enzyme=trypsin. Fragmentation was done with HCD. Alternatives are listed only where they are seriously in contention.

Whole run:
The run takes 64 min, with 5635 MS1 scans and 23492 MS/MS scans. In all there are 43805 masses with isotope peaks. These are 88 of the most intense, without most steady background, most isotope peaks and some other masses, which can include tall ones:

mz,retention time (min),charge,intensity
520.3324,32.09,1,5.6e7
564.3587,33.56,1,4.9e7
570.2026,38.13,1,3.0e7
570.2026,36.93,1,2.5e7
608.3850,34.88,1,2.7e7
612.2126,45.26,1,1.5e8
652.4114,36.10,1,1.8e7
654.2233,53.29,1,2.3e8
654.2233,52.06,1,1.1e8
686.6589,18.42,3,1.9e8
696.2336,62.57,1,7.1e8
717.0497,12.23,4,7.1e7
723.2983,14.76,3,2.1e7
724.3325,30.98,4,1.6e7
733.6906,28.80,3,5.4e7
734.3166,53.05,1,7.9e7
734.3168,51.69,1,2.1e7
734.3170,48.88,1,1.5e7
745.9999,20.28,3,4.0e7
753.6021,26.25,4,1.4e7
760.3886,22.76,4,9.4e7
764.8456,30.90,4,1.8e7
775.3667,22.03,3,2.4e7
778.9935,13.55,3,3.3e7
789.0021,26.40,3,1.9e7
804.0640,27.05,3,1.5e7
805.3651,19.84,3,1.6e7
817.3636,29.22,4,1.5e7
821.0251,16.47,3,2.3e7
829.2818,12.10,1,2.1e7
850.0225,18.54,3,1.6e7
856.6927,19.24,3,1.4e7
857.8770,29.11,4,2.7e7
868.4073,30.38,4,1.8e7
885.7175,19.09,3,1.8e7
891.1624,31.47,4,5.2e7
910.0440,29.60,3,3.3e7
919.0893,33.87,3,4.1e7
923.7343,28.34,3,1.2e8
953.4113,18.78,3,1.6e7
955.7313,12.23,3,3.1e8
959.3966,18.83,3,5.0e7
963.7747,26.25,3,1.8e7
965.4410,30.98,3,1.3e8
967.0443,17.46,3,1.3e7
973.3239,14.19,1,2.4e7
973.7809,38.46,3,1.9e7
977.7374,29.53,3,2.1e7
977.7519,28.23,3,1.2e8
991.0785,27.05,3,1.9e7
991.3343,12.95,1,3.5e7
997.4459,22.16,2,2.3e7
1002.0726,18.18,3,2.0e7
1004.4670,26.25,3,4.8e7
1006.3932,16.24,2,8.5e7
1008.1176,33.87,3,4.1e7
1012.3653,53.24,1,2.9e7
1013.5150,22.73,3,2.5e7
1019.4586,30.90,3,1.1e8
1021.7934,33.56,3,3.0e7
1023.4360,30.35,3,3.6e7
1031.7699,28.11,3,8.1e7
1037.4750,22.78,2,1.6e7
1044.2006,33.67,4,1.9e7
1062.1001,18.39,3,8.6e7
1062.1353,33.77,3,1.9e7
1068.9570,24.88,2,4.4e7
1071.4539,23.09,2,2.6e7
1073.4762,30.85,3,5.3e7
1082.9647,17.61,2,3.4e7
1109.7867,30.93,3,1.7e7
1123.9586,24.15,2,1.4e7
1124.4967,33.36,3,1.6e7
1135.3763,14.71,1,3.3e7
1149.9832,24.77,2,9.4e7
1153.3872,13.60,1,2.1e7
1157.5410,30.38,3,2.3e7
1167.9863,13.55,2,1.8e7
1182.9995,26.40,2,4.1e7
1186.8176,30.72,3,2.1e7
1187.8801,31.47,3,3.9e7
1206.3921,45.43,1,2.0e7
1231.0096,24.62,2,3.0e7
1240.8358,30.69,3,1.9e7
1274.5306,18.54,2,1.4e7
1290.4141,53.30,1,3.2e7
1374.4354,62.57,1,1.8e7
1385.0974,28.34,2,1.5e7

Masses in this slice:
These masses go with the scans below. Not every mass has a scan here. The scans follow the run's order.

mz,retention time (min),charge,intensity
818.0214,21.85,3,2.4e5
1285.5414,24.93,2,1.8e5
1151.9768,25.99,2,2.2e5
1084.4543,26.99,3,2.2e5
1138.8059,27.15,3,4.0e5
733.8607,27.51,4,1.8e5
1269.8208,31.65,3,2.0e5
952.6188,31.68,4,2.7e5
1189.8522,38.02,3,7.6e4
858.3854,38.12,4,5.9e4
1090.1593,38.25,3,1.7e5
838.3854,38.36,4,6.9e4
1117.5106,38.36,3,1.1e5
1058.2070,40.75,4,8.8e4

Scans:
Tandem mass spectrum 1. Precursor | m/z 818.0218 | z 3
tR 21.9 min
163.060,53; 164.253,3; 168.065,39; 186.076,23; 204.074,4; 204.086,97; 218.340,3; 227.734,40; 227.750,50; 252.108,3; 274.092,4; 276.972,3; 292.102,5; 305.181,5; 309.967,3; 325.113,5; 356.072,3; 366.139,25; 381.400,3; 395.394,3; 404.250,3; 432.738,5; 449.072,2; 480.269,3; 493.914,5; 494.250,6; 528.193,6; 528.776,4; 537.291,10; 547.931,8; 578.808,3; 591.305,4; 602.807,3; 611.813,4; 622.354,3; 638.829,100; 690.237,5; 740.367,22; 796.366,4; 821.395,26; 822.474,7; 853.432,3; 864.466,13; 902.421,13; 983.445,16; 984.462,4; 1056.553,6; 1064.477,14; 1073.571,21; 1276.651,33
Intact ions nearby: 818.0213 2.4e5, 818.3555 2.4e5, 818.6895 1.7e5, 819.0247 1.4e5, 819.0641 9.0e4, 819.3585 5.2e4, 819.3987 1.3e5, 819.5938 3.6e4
Peak labels: {"y3": 305.181, "y4": 404.250, "y6": 622.354, "y8": 822.474, "y9 2+": 480.269, "b2": 252.108, "ox HexNAc-2H2O": 168.065, "ox HexNAc-H2O": 186.076, "ox HexNAc": 204.086, "ox HexHexNAc": 366.139, "Y2 3+": 493.914, "ox Hex2HexNAc": 528.193, "Y0 2+": 537.291, "Y3 3+": 547.931, "Y1 2+": 638.829, "Y2 2+": 740.367, "Y3 2+": 821.395, "Y4 2+": 902.421, "Y5 2+": 983.445, "Y0": 1073.571, "Y1": 1276.651, "Y2 3+ isotope": 494.250}
Candidates, best first:
1. NHSLAFVGTK, glycosylated (about 1378 Da of glycan, composition uncertain): 90%

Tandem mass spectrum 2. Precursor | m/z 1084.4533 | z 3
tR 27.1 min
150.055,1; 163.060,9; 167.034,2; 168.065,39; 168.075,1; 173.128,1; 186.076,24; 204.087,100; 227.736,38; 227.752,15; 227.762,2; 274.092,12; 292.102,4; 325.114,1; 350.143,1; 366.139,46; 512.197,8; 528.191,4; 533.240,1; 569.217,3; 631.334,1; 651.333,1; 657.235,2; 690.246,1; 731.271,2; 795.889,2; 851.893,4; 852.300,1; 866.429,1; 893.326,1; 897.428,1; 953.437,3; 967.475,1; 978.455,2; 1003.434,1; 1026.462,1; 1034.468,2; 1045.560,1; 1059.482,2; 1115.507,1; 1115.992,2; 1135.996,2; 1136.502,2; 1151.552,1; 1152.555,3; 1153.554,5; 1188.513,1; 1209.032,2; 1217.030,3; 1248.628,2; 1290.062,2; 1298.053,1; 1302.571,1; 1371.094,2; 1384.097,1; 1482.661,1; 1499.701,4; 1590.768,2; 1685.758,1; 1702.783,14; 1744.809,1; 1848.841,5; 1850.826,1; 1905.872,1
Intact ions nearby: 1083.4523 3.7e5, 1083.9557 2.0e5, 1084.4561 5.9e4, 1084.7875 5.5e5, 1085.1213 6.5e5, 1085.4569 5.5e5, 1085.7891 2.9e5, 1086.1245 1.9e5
Peak labels: {"y5": 651.333, "y7": 866.429, "y8": 967.475, "b5": 533.240, "a2": 173.128, "ox HexNAc-2H2O": 168.065, "ox HexNAc-H2O": 186.076, "ox HexNAc": 204.087, "ox NeuAc-H2O": 274.092, "ox NeuAc": 292.102, "ox HexHexNAc": 366.139, "ox Hex2HexNAc": 528.191, "ox HexHexNAcNeuAc": 657.235, "Y1 2+": 851.893, "Y2 2+": 953.437, "Y3 2+": 1034.468, "Y4 2+": 1115.507, "Y0": 1499.701, "Y1": 1702.783, "Y2": 1905.872}
Candidates, best first:
1. SISNMTSQEFVEK with an N-glycan of about 1752 Da, composition not settled: 90%

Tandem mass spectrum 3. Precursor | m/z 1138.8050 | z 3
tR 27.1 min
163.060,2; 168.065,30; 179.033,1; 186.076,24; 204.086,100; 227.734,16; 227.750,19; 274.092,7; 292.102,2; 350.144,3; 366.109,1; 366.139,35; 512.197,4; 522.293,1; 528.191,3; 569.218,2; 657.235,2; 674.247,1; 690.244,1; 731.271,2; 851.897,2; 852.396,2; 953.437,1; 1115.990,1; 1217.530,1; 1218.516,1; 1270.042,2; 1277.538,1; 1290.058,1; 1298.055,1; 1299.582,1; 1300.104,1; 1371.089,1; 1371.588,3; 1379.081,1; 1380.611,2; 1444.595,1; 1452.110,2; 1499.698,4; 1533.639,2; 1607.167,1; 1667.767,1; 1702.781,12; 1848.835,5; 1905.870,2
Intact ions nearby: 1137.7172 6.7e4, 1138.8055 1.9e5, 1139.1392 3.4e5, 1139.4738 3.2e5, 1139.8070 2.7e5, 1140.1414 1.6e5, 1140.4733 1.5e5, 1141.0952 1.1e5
Peak labels: none made
Candidates, best first: no confident match

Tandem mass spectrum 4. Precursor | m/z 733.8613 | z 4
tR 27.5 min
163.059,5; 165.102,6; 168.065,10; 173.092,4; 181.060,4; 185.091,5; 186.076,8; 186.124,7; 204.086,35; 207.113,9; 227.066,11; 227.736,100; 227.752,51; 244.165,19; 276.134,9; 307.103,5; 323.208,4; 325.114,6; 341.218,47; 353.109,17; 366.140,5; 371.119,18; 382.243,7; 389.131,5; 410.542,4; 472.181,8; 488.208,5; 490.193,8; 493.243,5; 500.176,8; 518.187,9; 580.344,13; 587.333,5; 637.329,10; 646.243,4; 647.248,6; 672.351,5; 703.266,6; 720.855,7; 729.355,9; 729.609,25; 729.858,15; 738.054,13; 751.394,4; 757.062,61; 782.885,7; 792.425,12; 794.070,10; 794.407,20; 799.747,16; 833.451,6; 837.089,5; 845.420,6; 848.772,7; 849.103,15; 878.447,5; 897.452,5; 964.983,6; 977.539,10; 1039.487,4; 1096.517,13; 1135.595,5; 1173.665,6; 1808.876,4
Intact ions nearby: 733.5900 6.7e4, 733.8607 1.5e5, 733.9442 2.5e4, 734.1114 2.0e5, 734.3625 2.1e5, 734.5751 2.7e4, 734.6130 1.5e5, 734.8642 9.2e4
Peak labels: {"y2": 244.165, "y3": 341.218, "y6": 580.344, "y8": 792.425, "y10": 977.539, "y12": 1173.665, "y12 2+": 587.333, "y21 3+": 738.054, "y22 3+": 757.062, "y23 3+": 799.747, "y24 3+": 848.772, "b4": 389.131, "y3-H2O": 323.208, "b2-H2O": 227.066, "b4-H2O": 371.119, "b5-H2O": 518.187, "b6-H2O": 646.243, "b7-H2O": 703.266, "precursor-H2O 4+": 729.355, "precursor-NH3 4+": 729.609, "int. PVGK": 382.243, "precursor-NH3 4+ isotope": 729.858, "y24 3+ isotope": 849.103}
Candidates, best first:
1. EDGSFQGPTGNQHIYQPVGKPDPAAPPK: 90%

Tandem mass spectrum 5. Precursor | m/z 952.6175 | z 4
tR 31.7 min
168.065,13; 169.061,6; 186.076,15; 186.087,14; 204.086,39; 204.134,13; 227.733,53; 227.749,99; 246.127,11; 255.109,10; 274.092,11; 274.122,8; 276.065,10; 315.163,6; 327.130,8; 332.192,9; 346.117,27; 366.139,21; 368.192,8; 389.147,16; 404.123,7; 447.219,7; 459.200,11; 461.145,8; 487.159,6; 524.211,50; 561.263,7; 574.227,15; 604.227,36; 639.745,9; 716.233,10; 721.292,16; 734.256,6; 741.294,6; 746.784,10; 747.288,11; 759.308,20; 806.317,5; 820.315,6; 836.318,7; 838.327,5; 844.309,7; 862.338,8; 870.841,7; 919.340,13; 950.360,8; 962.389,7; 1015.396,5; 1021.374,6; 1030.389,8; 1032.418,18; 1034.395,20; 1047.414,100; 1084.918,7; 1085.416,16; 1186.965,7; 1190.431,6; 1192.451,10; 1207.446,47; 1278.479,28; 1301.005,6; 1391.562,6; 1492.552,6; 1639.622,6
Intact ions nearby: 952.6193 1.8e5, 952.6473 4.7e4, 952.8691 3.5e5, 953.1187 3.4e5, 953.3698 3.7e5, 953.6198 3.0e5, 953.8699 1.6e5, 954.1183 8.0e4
Peak labels: {"y2": 204.134, "y3": 332.192, "y4": 447.219, "y5": 561.263, "y6": 721.292, "y7": 836.318, "y8": 950.360, "y9": 1047.414, "y9 2+": 524.211, "y10": 1207.446, "y10 2+": 604.227, "y11": 1278.479, "y11 2+": 639.745, "y12": 1391.562, "y18 2+": 1034.395, "y19 2+": 1084.918, "y21 2+": 1186.965, "b2": 186.087, "b3": 346.117, "b4": 459.200, "b5": 574.227, "b7": 759.308, "b8": 919.340, "b9": 1032.418, "b10": 1192.451, "b13": 1492.552, "b14": 1639.622, "y3-NH3": 315.163, "y9-NH3": 1030.389, "y10-NH3": 1190.431, "b2-NH3": 169.061, "b7-H2O": 741.294, "b9-NH3": 1015.396, "int. C[Carbamidomethyl]L-CO": 246.127, "int. C[Carbamidomethyl]L": 274.122, "int. C[Carbamidomethyl]D": 276.065, "int. PND": 327.130, "int. C[Carbamidomethyl]LD": 389.147, "int. C[Carbamidomethyl]DQ": 404.123, "int. DGQC[Carbamidomethyl]": 461.145, "int. C[Carbamidomethyl]PND": 487.159, "int. PNDC[Carbamidomethyl]ND": 716.233, "y19 2+ isotope": 1085.416}
Candidates, best first:
1. GQC[Carbamidomethyl]LDGQC[Carbamidomethyl]IC[Carbamidomethyl]DQGFTGEDC[Carbamidomethyl]SQLAC[Carbamidomethyl]PNDC[Carbamidomethyl]NDQGK: 99%

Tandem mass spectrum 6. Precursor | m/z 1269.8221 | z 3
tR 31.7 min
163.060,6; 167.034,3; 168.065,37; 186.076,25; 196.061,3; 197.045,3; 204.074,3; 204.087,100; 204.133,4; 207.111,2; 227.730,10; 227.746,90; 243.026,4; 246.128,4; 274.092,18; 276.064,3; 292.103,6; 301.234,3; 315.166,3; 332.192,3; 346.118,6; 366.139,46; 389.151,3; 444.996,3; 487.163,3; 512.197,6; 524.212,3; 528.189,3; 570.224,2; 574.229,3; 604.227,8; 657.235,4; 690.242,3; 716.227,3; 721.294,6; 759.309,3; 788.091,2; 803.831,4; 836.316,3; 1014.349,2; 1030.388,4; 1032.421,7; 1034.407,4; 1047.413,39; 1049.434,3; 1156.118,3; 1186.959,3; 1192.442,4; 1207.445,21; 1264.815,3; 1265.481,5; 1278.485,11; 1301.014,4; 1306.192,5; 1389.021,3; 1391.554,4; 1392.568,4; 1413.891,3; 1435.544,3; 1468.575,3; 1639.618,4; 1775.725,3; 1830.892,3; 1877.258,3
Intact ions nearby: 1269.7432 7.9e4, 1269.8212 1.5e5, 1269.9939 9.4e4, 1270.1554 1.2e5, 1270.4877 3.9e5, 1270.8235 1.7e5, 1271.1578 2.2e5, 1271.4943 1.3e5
The same neutral mass as scan 5, at another charge and at about the same time. The peaks in common include scan 5's y7, y9, y9 2+, y10, y10 2+, y11, y12 and y21 2+.
Peak labels: {"y2": 204.133, "y3": 332.192, "y6": 721.294, "y7": 836.316, "y9": 1047.413, "y9 2+": 524.212, "y10": 1207.445, "y10 2+": 604.227, "y11": 1278.485, "y12": 1391.554, "y14 2+": 803.831, "y21 2+": 1186.959, "b3": 346.118, "b5": 574.229, "b7": 759.309, "b9": 1032.421, "b10": 1192.442, "b12": 1435.544, "b14": 1639.618, "y3-NH3": 315.166, "y9-NH3": 1030.388, "int. C[Carbamidomethyl]LD": 389.151, "int. C[Carbamidomethyl]PND": 487.163, "int. PNDC[Carbamidomethyl]ND": 716.227, "y12 isotope": 1392.568}
Candidates, best first:
1. GQC[Carbamidomethyl]LDGQC[Carbamidomethyl]IC[Carbamidomethyl]DQGFTGEDC[Carbamidomethyl]SQLAC[Carbamidomethyl]PNDC[Carbamidomethyl]NDQGK: 99%

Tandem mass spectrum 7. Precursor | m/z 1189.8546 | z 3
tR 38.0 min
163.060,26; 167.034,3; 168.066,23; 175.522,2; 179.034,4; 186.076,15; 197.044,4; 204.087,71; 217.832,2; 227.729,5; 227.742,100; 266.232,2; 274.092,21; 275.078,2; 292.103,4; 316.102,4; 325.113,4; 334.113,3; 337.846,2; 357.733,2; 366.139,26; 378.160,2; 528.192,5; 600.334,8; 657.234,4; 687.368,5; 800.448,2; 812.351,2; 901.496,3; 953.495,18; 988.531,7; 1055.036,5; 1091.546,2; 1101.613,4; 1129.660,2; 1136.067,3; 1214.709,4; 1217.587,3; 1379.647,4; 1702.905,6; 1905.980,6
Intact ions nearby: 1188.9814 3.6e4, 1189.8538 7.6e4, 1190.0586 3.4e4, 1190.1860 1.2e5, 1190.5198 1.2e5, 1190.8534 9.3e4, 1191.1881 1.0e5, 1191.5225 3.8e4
Peak labels: {"y6": 600.334, "y7": 687.368, "y8": 800.448, "y9": 901.496, "y10": 988.531, "y11": 1101.613, "y12": 1214.709, "b2": 275.078, "ox HexNAc-2H2O": 168.066, "ox HexNAc-H2O": 186.076, "ox HexNAc": 204.087, "ox HexHexNAc": 366.139, "ox Hex2HexNAc": 528.192, "Y1 2+": 953.495, "Y2 2+": 1055.036, "Y3 2+": 1136.067, "Y0": 1702.905, "Y1": 1905.980}
Candidates, best first:
1. NC[Carbamidomethyl]TLLLSTLSPELGGK, glycosylated (about 1865 Da of glycan, composition uncertain): 90%

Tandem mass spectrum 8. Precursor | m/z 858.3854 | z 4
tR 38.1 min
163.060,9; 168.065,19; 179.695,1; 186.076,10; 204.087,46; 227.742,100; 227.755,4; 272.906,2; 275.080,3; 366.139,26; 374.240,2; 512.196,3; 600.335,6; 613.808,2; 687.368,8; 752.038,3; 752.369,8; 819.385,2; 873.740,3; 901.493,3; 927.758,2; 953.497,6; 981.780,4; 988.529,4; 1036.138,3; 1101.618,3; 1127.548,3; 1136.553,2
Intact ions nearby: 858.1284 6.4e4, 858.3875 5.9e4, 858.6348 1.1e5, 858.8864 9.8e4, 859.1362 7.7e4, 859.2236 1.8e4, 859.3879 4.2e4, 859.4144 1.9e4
Peak labels: {"y4": 374.240, "y6": 600.335, "y7": 687.368, "y9": 901.493, "y10": 988.529, "y11": 1101.618, "b2": 275.080, "ox HexNAc-2H2O": 168.065, "ox HexNAc-H2O": 186.076, "ox HexNAc": 204.087, "ox HexHexNAc": 366.139, "ox HexHexNAcFuc": 512.196, "Y2+Fuc 3+": 752.369, "Y1 2+": 953.497}
Candidates, best first:
1. N[Glycan:HexNAc3Hex6Fuc1]C[Carbamidomethyl]TLLLSTLSPELGGK: 90%

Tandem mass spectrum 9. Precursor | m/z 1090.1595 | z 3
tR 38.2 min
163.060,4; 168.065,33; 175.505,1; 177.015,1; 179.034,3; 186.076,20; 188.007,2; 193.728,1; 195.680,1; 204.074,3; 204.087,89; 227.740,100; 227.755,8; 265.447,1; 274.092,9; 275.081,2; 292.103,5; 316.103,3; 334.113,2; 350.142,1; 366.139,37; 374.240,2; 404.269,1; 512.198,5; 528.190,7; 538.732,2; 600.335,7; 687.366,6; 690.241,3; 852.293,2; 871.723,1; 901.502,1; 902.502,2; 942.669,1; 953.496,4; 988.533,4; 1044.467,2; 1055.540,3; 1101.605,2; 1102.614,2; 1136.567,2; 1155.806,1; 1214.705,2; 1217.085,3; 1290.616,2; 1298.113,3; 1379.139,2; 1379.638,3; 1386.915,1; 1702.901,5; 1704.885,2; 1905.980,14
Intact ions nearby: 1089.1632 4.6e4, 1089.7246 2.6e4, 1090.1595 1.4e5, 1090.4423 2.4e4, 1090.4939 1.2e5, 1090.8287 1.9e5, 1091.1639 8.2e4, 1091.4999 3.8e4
Peak labels: {"y4": 374.240, "y6": 600.335, "y7": 687.366, "y9": 901.502, "y10": 988.533, "y11": 1101.605, "y12": 1214.705, "b2": 275.081, "ox HexNAc-2H2O": 168.065, "ox HexNAc-H2O": 186.076, "ox HexNAc": 204.087, "ox HexHexNAc": 366.139, "ox HexHexNAcFuc": 512.198, "ox Hex2HexNAc": 528.190, "Y1 2+": 953.496, "Y4 2+": 1217.085, "Y5 2+": 1298.113, "Y0": 1702.901, "Y1": 1905.980, "y11 isotope": 1102.614}
Candidates, best first:
1. NC[Carbamidomethyl]TLLLSTLSPELGGK plus an N-glycan near 1566 Da; its composition is open: 90%

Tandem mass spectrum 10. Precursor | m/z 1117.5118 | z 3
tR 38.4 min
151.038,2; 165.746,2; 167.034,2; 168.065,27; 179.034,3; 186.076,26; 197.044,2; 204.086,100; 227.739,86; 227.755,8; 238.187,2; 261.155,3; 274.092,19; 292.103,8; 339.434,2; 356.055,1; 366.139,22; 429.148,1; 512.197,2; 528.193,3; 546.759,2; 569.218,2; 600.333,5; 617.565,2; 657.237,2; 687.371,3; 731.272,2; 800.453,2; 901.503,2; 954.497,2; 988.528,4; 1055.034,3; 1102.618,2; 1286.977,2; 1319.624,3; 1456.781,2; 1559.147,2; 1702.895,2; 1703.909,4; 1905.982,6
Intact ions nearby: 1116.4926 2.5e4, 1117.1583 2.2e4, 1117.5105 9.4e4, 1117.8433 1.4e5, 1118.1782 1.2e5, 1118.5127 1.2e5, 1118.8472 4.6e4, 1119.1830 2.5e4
Peak labels: {"y3": 261.155, "y6": 600.333, "y7": 687.371, "y8": 800.453, "y9": 901.503, "y10": 988.528, "ox HexNAc-2H2O": 168.065, "ox HexNAc-H2O": 186.076, "ox HexNAc": 204.086, "ox HexHexNAc": 366.139, "ox HexHexNAcFuc": 512.197, "ox Hex2HexNAc": 528.193, "Y2 2+": 1055.034, "Y0": 1702.895, "Y1": 1905.982, "Y0 isotope": 1703.909}
Candidates, best first:
1. NC[Carbamidomethyl]TLLLSTLSPELGGK plus an N-glycan near 1648 Da; its composition is open: 90%

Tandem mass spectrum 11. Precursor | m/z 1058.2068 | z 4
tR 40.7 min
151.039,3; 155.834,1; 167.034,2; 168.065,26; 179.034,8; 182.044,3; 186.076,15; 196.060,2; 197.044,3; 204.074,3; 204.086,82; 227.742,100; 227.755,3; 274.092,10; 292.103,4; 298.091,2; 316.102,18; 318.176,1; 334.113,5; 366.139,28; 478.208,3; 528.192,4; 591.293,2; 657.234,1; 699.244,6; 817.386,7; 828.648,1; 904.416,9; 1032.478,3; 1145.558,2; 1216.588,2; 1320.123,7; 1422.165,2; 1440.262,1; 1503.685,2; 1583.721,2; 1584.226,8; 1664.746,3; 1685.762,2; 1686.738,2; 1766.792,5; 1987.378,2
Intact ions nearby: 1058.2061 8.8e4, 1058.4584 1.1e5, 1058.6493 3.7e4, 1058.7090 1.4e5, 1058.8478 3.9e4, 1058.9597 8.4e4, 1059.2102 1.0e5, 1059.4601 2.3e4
Peak labels: {"y3": 318.176, "y4": 478.208, "y5": 591.293, "y7": 817.386, "y8": 904.416, "y9": 1032.478, "y10": 1145.558, "y11": 1216.588, "ox HexNAc-2H2O": 168.065, "ox HexNAc-H2O": 186.076, "ox HexNAc": 204.086, "ox NeuAc-H2O": 274.092, "ox NeuAc": 292.103, "ox HexHexNAc": 366.139, "ox Hex2HexNAc": 528.192, "ox HexHexNAcNeuAc": 657.234, "Y1 2+": 1320.123, "Y4 2+": 1583.721, "Y5 2+": 1664.746, "Y4 2+ isotope": 1584.226}
Candidates, best first:
1. SLGEVN[Glycan:HexNAc5Hex3NeuAc1]FTATAEALQSPELC[Carbamidomethyl]GNK via the M+1 peak: 90%

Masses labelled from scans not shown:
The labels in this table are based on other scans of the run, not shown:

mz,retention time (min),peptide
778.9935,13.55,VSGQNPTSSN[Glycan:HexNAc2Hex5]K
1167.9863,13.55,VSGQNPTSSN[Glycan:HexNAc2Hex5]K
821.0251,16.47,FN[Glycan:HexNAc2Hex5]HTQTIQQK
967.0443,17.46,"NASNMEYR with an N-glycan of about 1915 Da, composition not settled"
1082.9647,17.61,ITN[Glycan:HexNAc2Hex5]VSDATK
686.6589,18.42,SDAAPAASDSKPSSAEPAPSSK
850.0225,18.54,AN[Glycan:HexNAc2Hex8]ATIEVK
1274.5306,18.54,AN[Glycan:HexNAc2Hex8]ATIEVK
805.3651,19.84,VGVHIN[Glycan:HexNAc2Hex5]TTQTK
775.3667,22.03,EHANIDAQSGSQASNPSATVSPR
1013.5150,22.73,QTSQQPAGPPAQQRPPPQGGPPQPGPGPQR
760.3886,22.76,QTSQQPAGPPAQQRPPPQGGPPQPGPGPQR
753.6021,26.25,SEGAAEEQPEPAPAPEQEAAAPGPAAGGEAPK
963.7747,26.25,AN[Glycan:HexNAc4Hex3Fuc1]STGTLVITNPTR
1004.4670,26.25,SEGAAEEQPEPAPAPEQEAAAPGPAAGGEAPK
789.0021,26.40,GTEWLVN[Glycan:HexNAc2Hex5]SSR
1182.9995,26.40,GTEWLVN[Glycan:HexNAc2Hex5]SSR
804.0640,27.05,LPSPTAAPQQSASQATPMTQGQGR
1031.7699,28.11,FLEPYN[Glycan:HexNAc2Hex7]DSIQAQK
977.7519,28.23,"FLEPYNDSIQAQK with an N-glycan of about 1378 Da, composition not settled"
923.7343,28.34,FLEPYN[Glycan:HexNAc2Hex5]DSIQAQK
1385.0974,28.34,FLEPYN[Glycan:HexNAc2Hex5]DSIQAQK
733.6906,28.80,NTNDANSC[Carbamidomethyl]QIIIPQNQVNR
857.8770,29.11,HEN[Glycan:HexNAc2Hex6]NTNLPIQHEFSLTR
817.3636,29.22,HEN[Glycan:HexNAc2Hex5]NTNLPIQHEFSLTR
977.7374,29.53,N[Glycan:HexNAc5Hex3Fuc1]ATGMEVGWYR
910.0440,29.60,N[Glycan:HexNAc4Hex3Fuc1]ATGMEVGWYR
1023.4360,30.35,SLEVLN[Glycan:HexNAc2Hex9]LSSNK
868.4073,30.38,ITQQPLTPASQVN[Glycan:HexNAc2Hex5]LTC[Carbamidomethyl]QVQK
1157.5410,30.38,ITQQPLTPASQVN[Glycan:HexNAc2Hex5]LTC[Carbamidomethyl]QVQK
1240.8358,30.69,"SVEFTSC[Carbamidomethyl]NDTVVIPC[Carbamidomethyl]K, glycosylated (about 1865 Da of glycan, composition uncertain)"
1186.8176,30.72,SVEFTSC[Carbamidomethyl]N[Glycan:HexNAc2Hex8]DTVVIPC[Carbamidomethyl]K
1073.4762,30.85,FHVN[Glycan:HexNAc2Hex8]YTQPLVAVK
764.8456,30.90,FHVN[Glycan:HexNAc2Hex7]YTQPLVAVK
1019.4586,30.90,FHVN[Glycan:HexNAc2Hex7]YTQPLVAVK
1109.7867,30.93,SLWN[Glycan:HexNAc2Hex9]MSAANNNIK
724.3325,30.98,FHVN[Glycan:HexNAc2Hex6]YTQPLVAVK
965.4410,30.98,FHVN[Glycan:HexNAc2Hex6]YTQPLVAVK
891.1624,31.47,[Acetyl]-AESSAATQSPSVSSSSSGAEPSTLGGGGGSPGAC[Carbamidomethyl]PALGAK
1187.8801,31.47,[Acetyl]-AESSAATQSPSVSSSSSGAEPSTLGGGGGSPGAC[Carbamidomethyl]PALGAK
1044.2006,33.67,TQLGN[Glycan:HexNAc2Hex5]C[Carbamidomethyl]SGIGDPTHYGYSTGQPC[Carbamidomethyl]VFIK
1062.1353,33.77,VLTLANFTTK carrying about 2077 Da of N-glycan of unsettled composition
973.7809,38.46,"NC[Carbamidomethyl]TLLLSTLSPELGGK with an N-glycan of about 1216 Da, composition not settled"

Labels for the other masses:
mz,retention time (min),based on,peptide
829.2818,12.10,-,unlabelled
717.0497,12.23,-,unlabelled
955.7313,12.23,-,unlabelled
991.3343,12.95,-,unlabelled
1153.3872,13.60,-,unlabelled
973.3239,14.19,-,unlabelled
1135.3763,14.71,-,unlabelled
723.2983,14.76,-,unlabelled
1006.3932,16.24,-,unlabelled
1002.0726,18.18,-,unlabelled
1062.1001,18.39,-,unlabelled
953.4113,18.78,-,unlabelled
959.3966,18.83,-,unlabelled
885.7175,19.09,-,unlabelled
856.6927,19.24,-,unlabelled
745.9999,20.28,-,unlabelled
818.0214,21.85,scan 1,NHSLAFVGTK plus an N-glycan near 1378 Da; its composition is open
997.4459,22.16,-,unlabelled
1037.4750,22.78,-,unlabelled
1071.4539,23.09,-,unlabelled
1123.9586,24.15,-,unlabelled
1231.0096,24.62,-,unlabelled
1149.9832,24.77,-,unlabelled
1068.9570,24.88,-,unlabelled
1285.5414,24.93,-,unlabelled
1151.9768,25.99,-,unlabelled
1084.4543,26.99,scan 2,SISNMTSQEFVEK carrying about 1752 Da of N-glycan of unsettled composition
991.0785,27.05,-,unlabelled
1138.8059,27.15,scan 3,unlabelled
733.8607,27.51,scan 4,EDGSFQGPTGNQHIYQPVGKPDPAAPPK
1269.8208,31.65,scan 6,GQC[Carbamidomethyl]LDGQC[Carbamidomethyl]IC[Carbamidomethyl]DQGFTGEDC[Carbamidomethyl]SQLAC[Carbamidomethyl]PNDC[Carbamidomethyl]NDQGK
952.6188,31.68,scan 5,GQC[Carbamidomethyl]LDGQC[Carbamidomethyl]IC[Carbamidomethyl]DQGFTGEDC[Carbamidomethyl]SQLAC[Carbamidomethyl]PNDC[Carbamidomethyl]NDQGK
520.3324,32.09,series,"likely an ethoxylated polymer, one of a series with steps of C2H4O"
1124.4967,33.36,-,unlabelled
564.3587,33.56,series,"likely an ethoxylated polymer, one of a series with steps of C2H4O"
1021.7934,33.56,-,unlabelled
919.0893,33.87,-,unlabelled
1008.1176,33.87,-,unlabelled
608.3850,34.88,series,"likely an ethoxylated polymer, one of a series with steps of C2H4O"
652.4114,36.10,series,"likely an ethoxylated polymer, one of a series with steps of C2H4O"
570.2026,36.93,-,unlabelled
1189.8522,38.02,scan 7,"NC[Carbamidomethyl]TLLLSTLSPELGGK, glycosylated (about 1865 Da of glycan, composition uncertain)"
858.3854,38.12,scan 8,N[Glycan:HexNAc3Hex6Fuc1]C[Carbamidomethyl]TLLLSTLSPELGGK
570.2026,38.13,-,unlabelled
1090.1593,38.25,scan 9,NC[Carbamidomethyl]TLLLSTLSPELGGK plus an N-glycan near 1566 Da; its composition is open
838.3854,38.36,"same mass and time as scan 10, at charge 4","NC[Carbamidomethyl]TLLLSTLSPELGGK with an N-glycan of about 1648 Da, composition not settled"
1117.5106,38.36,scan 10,NC[Carbamidomethyl]TLLLSTLSPELGGK plus an N-glycan near 1648 Da; its composition is open
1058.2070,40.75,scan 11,SLGEVN[Glycan:HexNAc5Hex3NeuAc1]FTATAEALQSPELC[Carbamidomethyl]GNK via the M+1 peak
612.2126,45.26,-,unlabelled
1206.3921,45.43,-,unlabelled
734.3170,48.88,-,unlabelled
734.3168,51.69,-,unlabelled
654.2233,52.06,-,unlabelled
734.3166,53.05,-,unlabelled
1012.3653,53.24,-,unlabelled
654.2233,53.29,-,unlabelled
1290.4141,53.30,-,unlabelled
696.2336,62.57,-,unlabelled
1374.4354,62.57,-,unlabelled